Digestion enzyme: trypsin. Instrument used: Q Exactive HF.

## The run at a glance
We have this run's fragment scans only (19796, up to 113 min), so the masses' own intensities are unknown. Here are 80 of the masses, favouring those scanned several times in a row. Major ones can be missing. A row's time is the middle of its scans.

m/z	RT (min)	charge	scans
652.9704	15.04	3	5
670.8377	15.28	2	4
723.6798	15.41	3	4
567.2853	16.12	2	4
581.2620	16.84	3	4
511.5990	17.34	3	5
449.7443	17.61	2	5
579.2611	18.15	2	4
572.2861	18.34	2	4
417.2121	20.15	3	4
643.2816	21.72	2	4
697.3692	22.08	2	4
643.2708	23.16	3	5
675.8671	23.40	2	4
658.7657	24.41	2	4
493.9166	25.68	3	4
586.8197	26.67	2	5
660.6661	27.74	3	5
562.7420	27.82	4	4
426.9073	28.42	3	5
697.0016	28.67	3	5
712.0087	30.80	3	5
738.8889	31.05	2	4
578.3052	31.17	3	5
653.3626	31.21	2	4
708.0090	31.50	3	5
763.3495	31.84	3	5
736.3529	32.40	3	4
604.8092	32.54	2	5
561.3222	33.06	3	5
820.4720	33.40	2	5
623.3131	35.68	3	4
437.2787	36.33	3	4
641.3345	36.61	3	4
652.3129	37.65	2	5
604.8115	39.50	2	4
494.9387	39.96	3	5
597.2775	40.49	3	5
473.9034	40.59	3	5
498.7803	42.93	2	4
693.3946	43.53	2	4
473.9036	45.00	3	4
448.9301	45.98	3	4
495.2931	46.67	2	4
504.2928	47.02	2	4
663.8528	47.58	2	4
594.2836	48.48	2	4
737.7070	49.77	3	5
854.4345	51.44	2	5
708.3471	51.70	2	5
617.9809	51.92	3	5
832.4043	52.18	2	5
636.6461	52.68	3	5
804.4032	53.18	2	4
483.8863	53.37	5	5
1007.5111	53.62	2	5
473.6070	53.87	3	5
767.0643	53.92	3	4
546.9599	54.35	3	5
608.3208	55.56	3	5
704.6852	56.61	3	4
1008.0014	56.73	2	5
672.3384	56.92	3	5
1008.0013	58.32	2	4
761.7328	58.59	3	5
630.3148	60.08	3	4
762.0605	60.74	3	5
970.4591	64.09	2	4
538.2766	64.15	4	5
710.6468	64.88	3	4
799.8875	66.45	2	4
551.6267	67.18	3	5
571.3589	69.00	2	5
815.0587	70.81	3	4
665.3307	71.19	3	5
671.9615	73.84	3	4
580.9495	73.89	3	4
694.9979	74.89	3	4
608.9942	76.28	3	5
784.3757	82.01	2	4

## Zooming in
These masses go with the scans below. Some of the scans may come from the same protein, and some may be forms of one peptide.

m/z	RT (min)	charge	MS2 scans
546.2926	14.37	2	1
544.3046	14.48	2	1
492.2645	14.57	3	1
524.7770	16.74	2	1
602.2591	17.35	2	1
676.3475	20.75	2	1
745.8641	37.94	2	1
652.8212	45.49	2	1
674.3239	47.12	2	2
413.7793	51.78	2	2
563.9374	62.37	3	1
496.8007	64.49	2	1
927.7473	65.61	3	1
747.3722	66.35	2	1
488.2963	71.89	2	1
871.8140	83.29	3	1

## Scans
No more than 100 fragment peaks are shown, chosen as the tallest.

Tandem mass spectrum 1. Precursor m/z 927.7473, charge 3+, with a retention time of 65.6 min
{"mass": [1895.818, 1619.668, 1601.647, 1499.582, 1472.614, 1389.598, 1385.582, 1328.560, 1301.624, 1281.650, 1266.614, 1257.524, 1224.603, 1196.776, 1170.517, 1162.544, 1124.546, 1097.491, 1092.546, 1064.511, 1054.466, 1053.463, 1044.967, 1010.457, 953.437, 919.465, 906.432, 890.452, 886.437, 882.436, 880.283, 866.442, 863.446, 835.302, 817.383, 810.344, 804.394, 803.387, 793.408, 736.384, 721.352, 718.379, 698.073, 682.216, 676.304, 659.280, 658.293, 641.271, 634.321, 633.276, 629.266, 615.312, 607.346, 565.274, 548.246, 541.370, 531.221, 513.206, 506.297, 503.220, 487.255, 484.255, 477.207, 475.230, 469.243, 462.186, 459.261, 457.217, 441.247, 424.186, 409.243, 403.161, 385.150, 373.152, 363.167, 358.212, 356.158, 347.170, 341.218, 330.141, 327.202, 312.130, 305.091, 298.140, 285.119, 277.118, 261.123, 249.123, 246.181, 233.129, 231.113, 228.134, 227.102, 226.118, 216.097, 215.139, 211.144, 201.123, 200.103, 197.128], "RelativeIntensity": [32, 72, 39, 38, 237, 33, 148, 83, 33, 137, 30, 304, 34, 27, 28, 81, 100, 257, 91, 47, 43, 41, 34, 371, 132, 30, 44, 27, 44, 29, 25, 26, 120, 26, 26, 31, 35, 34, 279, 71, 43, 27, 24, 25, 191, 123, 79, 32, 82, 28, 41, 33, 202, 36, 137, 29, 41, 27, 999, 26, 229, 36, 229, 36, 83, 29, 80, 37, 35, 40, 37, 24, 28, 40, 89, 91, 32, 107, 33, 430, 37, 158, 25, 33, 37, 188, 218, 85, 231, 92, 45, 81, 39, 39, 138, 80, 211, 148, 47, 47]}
Proposed peptide: NSQFAQPLFEFSGAC[Carbamidomethyl]SGC[Carbamidomethyl]GETPYVK, firm, 99%
Explained peaks: {"200.103": "internal AQ", "211.144": "internal PL", "216.097": "internal SQ", "226.118": "internal QP", "233.129": "internal PY-28", "246.181": "y2", "249.123": "internal FE-28", "261.123": "internal PY", "277.118": "internal FE", "305.091": "internal C[Carbamidomethyl]SG", "312.130": "b3-18", "330.141": "b3", "347.170": "internal QFA", "358.212": "internal PLF", "363.167": "internal SQF", "409.243": "y3", "424.186": "internal FEF", "475.230": "internal QFAQ", "477.207": "b4", "487.255": "internal PLFE", "506.297": "y4", "531.221": "b5-17", "548.246": "b5", "607.346": "y5", "629.266": "y11^2", "634.321": "internal PLFEF", "658.293": "b6-18", "659.280": "b6-17", "676.304": "b6", "718.379": "y6-18", "721.352": "internal PLFEFS", "736.384": "y6", "793.408": "y7", "810.344": "y15^2", "886.437": "b8", "953.437": "y8", "1010.457": "y9", "1053.463": "y19^2", "1097.491": "y10", "1162.544": "b10", "1257.524": "y11", "1328.560": "y12", "1385.582": "y13", "1472.614": "y14", "1619.668": "y15"}

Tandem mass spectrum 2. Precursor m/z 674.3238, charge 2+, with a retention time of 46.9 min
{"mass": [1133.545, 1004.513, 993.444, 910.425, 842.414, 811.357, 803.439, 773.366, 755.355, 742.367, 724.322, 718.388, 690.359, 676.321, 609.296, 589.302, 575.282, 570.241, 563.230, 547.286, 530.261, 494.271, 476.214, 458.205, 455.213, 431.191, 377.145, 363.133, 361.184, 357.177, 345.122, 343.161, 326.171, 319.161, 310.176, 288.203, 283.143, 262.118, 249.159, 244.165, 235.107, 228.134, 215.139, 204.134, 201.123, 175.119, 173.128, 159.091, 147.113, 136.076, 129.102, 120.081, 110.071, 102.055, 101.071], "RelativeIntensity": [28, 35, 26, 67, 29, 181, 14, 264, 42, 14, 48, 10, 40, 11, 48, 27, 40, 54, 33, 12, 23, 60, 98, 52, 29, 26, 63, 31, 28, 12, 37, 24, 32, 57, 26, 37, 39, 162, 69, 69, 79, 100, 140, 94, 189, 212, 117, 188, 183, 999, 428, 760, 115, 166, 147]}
Proposed peptide: VDFNVPLDEN[Deamidated]GK, firm, 99%
Explained peaks: {"102.055": "imm E", "120.081": "imm F", "129.102": "y1-18", "147.113": "y1", "204.134": "y2", "319.161": "y3", "326.171": "internal PLD", "361.184": "internal FNV", "377.145": "internal DFN", "455.213": "internal PLDE", "458.205": "b4-18", "476.214": "b4", "547.286": "a5", "563.230": "y5", "570.241": "internal PLDEN[Deamidated]", "575.282": "b5", "755.355": "y7-18", "773.366": "y7", "1133.545": "y10"}

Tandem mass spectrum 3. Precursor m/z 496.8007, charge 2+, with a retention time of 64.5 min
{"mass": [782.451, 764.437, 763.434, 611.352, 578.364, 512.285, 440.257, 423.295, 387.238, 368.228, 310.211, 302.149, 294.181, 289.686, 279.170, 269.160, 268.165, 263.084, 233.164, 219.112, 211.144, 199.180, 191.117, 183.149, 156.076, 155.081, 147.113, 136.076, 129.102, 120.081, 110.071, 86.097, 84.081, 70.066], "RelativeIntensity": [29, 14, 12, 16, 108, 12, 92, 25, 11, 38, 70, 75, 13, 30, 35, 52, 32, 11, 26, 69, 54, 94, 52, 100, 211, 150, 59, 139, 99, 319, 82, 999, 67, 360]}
Proposed peptide: LPGFPIVLH, firm, 99%
Explained peaks: {"70.066": "imm P", "86.097": "imm L/I", "110.071": "imm H", "120.081": "imm F", "155.081": "internal PG", "156.076": "y1", "183.149": "a2", "211.144": "b2", "268.165": "b3", "269.160": "y2", "289.686": "y5^2", "302.149": "internal PGF", "310.211": "internal PIV", "368.228": "y3", "423.295": "internal PIVL", "440.257": "y8^2", "512.285": "b5", "578.364": "y5", "611.352": "internal PGFPIV", "782.451": "y7"}

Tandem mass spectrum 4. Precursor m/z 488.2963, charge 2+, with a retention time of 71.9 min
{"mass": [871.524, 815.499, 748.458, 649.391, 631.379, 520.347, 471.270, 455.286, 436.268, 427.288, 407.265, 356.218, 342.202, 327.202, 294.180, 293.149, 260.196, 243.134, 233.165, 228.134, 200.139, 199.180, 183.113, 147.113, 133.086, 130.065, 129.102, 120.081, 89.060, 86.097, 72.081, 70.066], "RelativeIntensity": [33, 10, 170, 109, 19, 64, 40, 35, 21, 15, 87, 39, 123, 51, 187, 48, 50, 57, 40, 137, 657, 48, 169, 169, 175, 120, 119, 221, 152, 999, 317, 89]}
Proposed peptide: NIVEIIFK, firm, 99%
Explained peaks: {"72.081": "imm V", "86.097": "imm L/I", "120.081": "imm F", "129.102": "y1-18", "147.113": "y1", "200.139": "a2", "228.134": "b2", "243.134": "internal EI", "294.180": "y2", "327.202": "b3", "342.202": "internal IVE", "356.218": "internal EII", "407.265": "y3", "455.286": "internal IVEI", "520.347": "y4", "631.379": "y5-18", "649.391": "y5", "748.458": "y6"}

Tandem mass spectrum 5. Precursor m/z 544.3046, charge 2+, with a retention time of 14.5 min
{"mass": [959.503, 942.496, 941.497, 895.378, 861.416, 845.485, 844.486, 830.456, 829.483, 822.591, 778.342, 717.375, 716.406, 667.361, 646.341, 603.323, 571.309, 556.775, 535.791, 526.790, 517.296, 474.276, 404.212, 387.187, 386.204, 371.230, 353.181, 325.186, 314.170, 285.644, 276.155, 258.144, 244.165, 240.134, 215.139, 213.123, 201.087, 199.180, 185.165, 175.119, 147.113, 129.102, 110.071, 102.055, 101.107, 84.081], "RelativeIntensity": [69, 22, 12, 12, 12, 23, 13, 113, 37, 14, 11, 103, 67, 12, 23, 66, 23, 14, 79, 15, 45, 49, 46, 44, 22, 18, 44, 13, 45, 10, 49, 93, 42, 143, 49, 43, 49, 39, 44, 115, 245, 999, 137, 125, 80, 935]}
Proposed peptide: KEIAEIQEK, firm, 99%
Explained peaks: {"84.081": "imm K-17", "101.107": "a1", "102.055": "imm E", "129.102": "y1-18", "147.113": "y1", "213.123": "b4-17^2", "240.134": "b2-18", "258.144": "b2", "276.155": "y2", "314.170": "internal EIA", "371.230": "b3", "386.204": "y3-18", "387.187": "y3-17", "404.212": "y3", "517.296": "y4", "535.791": "prec-17^2", "571.309": "b5", "646.341": "y5", "667.361": "b6-17", "717.375": "y6", "830.456": "y7", "941.497": "b8", "959.503": "y8"}

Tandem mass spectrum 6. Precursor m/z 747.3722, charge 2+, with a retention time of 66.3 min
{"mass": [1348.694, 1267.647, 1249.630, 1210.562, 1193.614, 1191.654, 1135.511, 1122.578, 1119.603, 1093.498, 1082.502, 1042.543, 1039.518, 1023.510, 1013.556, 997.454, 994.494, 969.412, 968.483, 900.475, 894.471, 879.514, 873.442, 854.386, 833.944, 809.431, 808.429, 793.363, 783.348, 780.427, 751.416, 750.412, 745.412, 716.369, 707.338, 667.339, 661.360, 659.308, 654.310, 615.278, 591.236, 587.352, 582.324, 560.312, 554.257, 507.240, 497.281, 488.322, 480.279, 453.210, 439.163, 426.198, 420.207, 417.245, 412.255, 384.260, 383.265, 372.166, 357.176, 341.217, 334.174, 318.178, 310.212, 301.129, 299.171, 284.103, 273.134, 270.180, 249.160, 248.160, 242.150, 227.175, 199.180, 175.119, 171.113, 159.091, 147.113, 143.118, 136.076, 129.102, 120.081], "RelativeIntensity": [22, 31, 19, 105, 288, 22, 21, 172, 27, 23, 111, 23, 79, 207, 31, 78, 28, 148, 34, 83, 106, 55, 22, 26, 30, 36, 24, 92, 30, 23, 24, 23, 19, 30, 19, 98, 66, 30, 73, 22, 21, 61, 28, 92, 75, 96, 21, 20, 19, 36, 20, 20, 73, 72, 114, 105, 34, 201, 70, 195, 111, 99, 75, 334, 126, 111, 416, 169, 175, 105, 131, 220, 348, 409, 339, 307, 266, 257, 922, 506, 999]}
Proposed peptide: NWAVENILTYDR, tentative, 50%; alternatively NWAVENLLTYDR, tentative, 50%
Leucine and isoleucine cannot be told apart here.
Explained peaks, assuming the first: {"136.076": "imm Y", "159.091": "imm W", "175.119": "y1", "273.134": "a2", "284.103": "b2-17", "301.129": "b2", "341.217": "internal NIL", "357.176": "internal ENI", "372.166": "b3", "453.210": "y3", "554.257": "y4", "667.339": "y5", "780.427": "y6", "894.471": "y7", "1023.510": "y8", "1122.578": "y9", "1193.614": "y10"}

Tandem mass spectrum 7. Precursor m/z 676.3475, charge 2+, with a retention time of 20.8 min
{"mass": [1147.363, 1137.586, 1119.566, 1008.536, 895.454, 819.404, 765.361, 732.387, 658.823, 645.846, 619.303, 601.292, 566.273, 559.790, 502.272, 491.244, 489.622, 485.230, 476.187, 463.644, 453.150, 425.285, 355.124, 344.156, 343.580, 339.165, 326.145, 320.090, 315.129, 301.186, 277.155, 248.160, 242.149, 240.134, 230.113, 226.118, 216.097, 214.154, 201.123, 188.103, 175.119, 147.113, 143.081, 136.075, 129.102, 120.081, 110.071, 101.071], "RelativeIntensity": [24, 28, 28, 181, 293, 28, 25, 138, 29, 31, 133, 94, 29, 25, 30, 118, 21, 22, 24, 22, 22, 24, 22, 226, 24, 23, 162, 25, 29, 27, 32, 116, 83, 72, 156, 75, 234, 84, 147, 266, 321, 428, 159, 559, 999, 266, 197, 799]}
Proposed peptide: NTQIYIQNETK, firm, 99%
Explained peaks: {"101.071": "imm Q", "129.102": "y1-18", "136.075": "imm Y", "147.113": "y1", "188.103": "a2", "214.154": "internal QI-28", "216.097": "b2", "230.113": "internal TQ", "242.149": "internal QI", "248.160": "y2", "277.155": "internal IY", "326.145": "b3-18", "344.156": "b3", "491.244": "y4", "559.790": "y9-18^2", "601.292": "y5-18", "619.303": "y5", "732.387": "y6", "895.454": "y7", "1008.536": "y8", "1119.566": "y9-17"}

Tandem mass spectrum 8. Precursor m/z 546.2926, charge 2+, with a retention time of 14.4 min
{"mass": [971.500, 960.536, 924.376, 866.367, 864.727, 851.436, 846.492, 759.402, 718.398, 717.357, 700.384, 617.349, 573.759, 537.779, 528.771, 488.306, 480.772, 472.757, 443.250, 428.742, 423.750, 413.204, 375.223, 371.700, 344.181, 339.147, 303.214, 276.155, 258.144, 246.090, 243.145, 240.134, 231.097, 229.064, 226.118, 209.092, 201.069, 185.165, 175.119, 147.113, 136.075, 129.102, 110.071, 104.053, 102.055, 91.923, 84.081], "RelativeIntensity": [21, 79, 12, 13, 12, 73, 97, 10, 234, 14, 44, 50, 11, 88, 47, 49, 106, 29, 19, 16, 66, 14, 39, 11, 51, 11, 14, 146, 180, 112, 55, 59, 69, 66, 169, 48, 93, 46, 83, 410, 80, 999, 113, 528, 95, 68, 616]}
Proposed peptide: MNKTELVEK, firm, 99%
Explained peaks: {"84.081": "imm K-17", "102.055": "imm E", "104.053": "imm M", "129.102": "y1-18", "147.113": "y1", "229.064": "b2-17", "231.097": "internal TE", "243.145": "internal NK", "246.090": "b2", "258.144": "y2-18", "276.155": "y2", "344.181": "internal TEL", "375.223": "y3", "423.750": "y7^2", "443.250": "internal TELV", "480.772": "y8^2", "488.306": "y4", "537.779": "prec-17^2", "617.349": "y5", "700.384": "y6-18", "717.357": "b6", "718.398": "y6", "846.492": "y7", "960.536": "y8"}

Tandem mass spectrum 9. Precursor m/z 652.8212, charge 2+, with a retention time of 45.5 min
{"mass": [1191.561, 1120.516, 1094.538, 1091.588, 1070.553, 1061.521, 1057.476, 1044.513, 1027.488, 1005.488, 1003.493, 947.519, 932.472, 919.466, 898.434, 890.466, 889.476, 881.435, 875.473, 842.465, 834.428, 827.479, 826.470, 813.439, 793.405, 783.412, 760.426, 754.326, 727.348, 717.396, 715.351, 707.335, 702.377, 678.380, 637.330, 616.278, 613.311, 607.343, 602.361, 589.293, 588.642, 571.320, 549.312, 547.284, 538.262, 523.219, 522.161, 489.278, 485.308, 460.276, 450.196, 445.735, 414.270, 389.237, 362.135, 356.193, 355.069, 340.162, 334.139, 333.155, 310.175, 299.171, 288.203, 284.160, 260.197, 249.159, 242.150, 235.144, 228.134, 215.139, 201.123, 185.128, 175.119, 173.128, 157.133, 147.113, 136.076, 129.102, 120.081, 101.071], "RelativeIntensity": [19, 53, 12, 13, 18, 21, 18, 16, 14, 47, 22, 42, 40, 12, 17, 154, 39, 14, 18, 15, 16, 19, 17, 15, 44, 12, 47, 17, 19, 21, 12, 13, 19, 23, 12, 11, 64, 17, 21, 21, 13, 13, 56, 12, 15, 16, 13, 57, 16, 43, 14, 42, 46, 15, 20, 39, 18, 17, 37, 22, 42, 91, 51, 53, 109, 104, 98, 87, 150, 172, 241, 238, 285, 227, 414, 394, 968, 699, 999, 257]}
Proposed peptide: LADDPDAFAELK, firm, 99%
Explained peaks: {"120.081": "imm F", "129.102": "y1-18", "147.113": "y1", "157.133": "a2", "185.128": "b2", "260.197": "y2", "334.139": "internal DAF", "389.237": "y3", "445.735": "y8^2", "460.276": "y4", "607.343": "y5", "678.380": "y6", "793.405": "y7", "890.466": "y8", "1005.488": "y9", "1120.516": "y10", "1191.561": "y11"}

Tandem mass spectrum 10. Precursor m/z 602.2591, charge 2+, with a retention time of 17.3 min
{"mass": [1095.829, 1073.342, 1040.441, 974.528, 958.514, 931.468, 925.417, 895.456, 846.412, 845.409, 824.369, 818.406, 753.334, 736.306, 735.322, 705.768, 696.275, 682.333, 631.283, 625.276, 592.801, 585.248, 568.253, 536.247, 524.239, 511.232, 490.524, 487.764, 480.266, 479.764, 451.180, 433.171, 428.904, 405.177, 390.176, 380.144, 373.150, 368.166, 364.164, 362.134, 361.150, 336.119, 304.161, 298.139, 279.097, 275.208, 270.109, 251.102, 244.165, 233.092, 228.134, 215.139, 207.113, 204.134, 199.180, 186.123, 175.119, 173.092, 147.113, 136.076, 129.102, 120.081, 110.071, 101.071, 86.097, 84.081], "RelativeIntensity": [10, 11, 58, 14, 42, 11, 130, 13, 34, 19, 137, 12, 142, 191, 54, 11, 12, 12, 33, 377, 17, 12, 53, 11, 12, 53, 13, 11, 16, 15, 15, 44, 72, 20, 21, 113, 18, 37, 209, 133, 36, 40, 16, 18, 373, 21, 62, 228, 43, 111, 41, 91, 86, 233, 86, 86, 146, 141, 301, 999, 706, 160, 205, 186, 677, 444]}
Proposed peptide: YDTAQGGFC[Carbamidomethyl]GK, firm, 99%
Explained peaks: {"84.081": "imm K-17", "101.071": "imm Q", "120.081": "imm F", "129.102": "y1-18", "136.076": "imm Y", "147.113": "y1", "173.092": "internal TA", "186.123": "y2-18", "204.134": "y2", "251.102": "a2", "279.097": "b2", "362.134": "b3-18", "364.164": "y3", "380.144": "b3", "390.176": "internal QGGF", "433.171": "b4-18", "451.180": "b4", "511.232": "y4", "568.253": "y5", "625.276": "y6", "736.306": "y7-17", "753.334": "y7", "824.369": "y8", "925.417": "y9", "1040.441": "y10"}

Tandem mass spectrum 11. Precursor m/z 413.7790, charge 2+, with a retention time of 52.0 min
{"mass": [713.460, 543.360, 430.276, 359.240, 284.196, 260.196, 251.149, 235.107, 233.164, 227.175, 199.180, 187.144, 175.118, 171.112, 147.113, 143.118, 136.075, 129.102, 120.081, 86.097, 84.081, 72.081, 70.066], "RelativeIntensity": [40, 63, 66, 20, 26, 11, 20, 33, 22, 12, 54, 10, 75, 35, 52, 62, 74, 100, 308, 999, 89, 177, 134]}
Proposed peptide: LGLLAALR, good, 95%
Explained peaks: {"86.097": "imm L/I", "143.118": "a2", "171.112": "b2", "175.118": "y1", "199.180": "internal LL-28", "227.175": "internal LL", "284.196": "b3", "359.240": "y3", "430.276": "y4", "543.360": "y5", "713.460": "y7"}

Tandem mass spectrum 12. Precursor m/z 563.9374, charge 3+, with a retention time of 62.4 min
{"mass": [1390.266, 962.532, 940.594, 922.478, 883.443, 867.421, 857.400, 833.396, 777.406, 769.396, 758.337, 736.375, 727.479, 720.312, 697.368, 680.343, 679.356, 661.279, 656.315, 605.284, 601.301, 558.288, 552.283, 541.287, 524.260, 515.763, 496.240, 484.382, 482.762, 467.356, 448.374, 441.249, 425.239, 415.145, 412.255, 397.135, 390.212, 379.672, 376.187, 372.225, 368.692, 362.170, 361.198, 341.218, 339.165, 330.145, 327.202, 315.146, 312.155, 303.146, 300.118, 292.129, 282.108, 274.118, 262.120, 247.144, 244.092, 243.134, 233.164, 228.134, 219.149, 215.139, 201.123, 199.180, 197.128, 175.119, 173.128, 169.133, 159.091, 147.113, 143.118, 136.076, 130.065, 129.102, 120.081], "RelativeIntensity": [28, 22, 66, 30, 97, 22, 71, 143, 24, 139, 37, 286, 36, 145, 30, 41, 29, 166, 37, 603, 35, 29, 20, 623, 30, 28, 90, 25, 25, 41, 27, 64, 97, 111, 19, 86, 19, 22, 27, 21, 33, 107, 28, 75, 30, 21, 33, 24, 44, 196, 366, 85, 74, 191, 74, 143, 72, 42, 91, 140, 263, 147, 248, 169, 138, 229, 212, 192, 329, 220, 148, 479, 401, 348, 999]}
Proposed peptide: VFDPSDPVLDPM[Oxidation]WR, firm, 99%
Explained peaks: {"120.081": "imm F", "159.091": "imm W", "175.119": "y1", "219.149": "a2", "247.144": "b2", "282.108": "internal DPS-18", "300.118": "internal DPS", "303.146": "y4^2", "312.155": "internal DPV", "361.198": "y2", "362.170": "b3", "415.145": "internal DPSD", "425.239": "internal DPVL", "496.240": "internal PSDPV", "541.287": "y4-64", "605.284": "y4", "656.315": "y5-64", "661.279": "b6", "720.312": "y5", "758.337": "b7", "769.396": "y6-64", "833.396": "y6", "857.400": "b8"}

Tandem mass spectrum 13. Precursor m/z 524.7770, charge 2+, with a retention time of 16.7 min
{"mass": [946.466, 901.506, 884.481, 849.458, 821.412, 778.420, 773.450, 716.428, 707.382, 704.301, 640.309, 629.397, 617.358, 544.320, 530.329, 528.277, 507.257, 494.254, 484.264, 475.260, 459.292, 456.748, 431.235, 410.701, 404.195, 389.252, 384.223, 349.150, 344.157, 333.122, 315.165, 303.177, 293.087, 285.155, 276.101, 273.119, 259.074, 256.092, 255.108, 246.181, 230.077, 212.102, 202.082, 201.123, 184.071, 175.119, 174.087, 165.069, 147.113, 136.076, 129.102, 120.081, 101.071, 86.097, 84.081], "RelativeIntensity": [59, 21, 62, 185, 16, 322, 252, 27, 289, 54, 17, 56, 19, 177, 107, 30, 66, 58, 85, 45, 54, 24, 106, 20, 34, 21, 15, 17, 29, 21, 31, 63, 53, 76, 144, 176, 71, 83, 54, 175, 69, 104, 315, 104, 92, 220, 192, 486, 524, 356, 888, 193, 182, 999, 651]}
Proposed peptide: M[Oxidation]QGSVANVVK, firm, 99%
Explained peaks: {"84.081": "imm K-17", "101.071": "imm Q", "129.102": "y1-18", "147.113": "y1", "212.102": "b2-64", "246.181": "y2", "259.074": "b2-17", "276.101": "b2", "333.122": "b3", "459.292": "y4", "530.329": "y5", "629.397": "y6", "640.309": "b7-64", "704.301": "b7", "716.428": "y7", "773.450": "y8", "884.481": "y9-17", "901.506": "y9"}

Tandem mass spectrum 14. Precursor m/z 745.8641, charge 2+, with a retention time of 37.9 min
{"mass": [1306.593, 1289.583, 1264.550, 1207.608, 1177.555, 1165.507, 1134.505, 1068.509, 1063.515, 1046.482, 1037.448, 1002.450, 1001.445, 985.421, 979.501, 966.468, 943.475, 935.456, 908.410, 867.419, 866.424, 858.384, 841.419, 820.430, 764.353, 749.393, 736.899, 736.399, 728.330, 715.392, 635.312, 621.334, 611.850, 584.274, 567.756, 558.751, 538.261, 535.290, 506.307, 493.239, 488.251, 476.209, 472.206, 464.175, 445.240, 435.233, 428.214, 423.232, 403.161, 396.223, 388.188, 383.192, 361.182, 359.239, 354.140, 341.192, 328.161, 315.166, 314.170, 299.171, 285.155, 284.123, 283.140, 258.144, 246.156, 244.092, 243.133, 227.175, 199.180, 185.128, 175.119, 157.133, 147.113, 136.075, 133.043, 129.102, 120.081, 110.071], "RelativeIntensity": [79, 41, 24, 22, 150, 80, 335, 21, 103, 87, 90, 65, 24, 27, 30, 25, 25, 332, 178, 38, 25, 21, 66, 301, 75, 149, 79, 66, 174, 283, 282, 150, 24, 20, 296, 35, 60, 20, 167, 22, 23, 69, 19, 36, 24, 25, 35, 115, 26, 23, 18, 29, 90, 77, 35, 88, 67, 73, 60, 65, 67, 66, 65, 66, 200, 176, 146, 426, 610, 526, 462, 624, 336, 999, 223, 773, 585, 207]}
Proposed peptide: ALENQDAQDFLAR, firm, 99%
Explained peaks: {"120.081": "imm F", "157.133": "a2", "175.119": "y1", "185.128": "b2", "246.156": "y2", "314.170": "b3", "359.239": "y3", "428.214": "b4", "506.307": "y4", "538.261": "b5-18", "621.334": "y5", "749.393": "y6", "820.430": "y7", "935.456": "y8", "985.421": "b9", "1046.482": "y9-17", "1063.515": "y9", "1177.555": "y10", "1289.583": "y11-17", "1306.593": "y11"}

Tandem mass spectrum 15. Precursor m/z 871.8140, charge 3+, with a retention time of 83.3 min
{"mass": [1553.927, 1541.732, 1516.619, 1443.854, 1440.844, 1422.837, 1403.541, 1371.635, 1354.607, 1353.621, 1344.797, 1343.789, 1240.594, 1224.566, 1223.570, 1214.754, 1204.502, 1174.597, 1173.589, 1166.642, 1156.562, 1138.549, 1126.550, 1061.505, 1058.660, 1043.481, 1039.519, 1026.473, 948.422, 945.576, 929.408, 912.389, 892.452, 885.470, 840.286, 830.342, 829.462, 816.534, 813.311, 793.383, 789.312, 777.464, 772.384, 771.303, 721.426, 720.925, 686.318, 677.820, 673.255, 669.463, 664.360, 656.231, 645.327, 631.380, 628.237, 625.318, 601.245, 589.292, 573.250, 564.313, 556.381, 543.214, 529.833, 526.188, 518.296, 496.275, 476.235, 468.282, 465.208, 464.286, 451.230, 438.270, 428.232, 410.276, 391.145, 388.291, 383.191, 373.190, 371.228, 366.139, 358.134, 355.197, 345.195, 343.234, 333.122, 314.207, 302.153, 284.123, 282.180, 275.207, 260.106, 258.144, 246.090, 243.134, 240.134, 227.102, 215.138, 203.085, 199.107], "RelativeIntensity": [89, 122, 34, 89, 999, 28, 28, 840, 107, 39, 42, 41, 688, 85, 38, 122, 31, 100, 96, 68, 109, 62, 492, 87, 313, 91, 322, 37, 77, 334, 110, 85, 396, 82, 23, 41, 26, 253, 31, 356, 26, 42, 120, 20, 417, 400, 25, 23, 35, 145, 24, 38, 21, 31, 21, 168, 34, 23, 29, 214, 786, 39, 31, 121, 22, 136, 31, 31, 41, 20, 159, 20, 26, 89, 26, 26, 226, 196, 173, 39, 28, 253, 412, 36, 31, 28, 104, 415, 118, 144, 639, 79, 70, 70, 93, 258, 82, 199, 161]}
Proposed peptide: AADGNNFGTVIIPEGVIEFIPAIKK, firm, 99%
Explained peaks: {"240.134": "internal GTV-18", "258.144": "internal GTV", "275.207": "y2", "282.180": "internal IPA", "284.123": "internal PEG", "314.207": "internal TVI", "358.134": "internal ADGN", "371.228": "internal GTVI", "383.191": "internal PEGV", "388.291": "y3", "410.276": "internal PAIK", "464.286": "y8-18^2", "496.275": "internal PEGVI", "526.188": "b6-17", "529.833": "y9^2", "543.214": "b6", "556.381": "y5", "625.318": "internal PEGVIE", "669.463": "y6", "673.255": "b7-17", "720.925": "y13^2", "721.426": "y13^2 iso1", "777.464": "y14^2", "816.534": "y7", "830.342": "b9-18", "929.408": "b10-18", "945.576": "y8", "1043.481": "b11-17", "1058.660": "y9", "1156.562": "b12-17", "1173.589": "b12", "1174.597": "b12 iso1", "1214.754": "y11", "1343.789": "y12", "1344.797": "y12 iso1", "1422.837": "y13-18", "1440.844": "y13", "1553.927": "y14"}

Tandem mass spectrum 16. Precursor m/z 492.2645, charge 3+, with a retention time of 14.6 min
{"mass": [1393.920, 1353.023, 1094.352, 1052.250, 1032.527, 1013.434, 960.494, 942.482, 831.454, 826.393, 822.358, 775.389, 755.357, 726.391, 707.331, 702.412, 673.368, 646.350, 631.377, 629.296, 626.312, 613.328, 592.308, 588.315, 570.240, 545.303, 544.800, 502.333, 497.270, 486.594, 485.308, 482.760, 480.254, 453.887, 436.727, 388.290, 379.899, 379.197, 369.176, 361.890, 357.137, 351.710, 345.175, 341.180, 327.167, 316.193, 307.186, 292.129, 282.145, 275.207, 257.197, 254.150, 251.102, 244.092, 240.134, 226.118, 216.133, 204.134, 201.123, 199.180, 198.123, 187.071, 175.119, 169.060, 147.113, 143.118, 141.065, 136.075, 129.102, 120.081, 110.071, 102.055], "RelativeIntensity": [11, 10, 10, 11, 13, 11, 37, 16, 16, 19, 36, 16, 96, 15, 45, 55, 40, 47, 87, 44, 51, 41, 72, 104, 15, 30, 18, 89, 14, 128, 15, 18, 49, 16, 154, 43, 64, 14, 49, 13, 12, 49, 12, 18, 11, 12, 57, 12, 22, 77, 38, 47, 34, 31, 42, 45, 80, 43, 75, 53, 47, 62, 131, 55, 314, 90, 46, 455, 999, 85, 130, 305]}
Proposed peptide: EGLSKEEAENLKK, firm, 99%
Explained peaks: {"102.055": "a1", "129.102": "y1-18", "147.113": "y1", "169.060": "b2-18", "187.071": "b2", "257.197": "y2-18", "275.207": "y2", "282.145": "b3-18", "307.186": "y5-18^2", "316.193": "y5^2", "327.167": "internal SKE-18", "345.175": "internal SKE", "351.710": "y6^2", "369.176": "b4-18", "388.290": "y3", "485.308": "y4-17", "497.270": "b5-18", "502.333": "y4", "544.800": "y9^2", "588.315": "y10^2", "626.312": "b6-18", "631.377": "y5", "673.368": "y12^2", "702.412": "y6", "755.357": "b7-18", "826.393": "b8-18", "831.454": "y7", "942.482": "y8-18", "960.494": "y8"}

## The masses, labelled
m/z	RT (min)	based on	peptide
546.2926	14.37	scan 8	MNKTELVEK
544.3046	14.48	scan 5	KEIAEIQEK
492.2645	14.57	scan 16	EGLSKEEAENLKK
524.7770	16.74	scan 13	M[Oxidation]QGSVANVVK
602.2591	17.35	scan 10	YDTAQGGFC[Carbamidomethyl]GK
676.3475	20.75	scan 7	NTQIYIQNETK
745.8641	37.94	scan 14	ALENQDAQDFLAR
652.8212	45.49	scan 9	LADDPDAFAELK
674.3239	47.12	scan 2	VDFNVPLDEN[Deamidated]GK
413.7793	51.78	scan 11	LGLLAALR
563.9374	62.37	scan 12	VFDPSDPVLDPM[Oxidation]WR
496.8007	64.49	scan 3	LPGFPIVLH
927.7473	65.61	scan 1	NSQFAQPLFEFSGAC[Carbamidomethyl]SGC[Carbamidomethyl]GETPYVK
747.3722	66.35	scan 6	NWAVENILTYDR (I or L uncertain)
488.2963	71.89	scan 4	NIVEIIFK
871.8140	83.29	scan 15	AADGNNFGTVIIPEGVIEFIPAIKK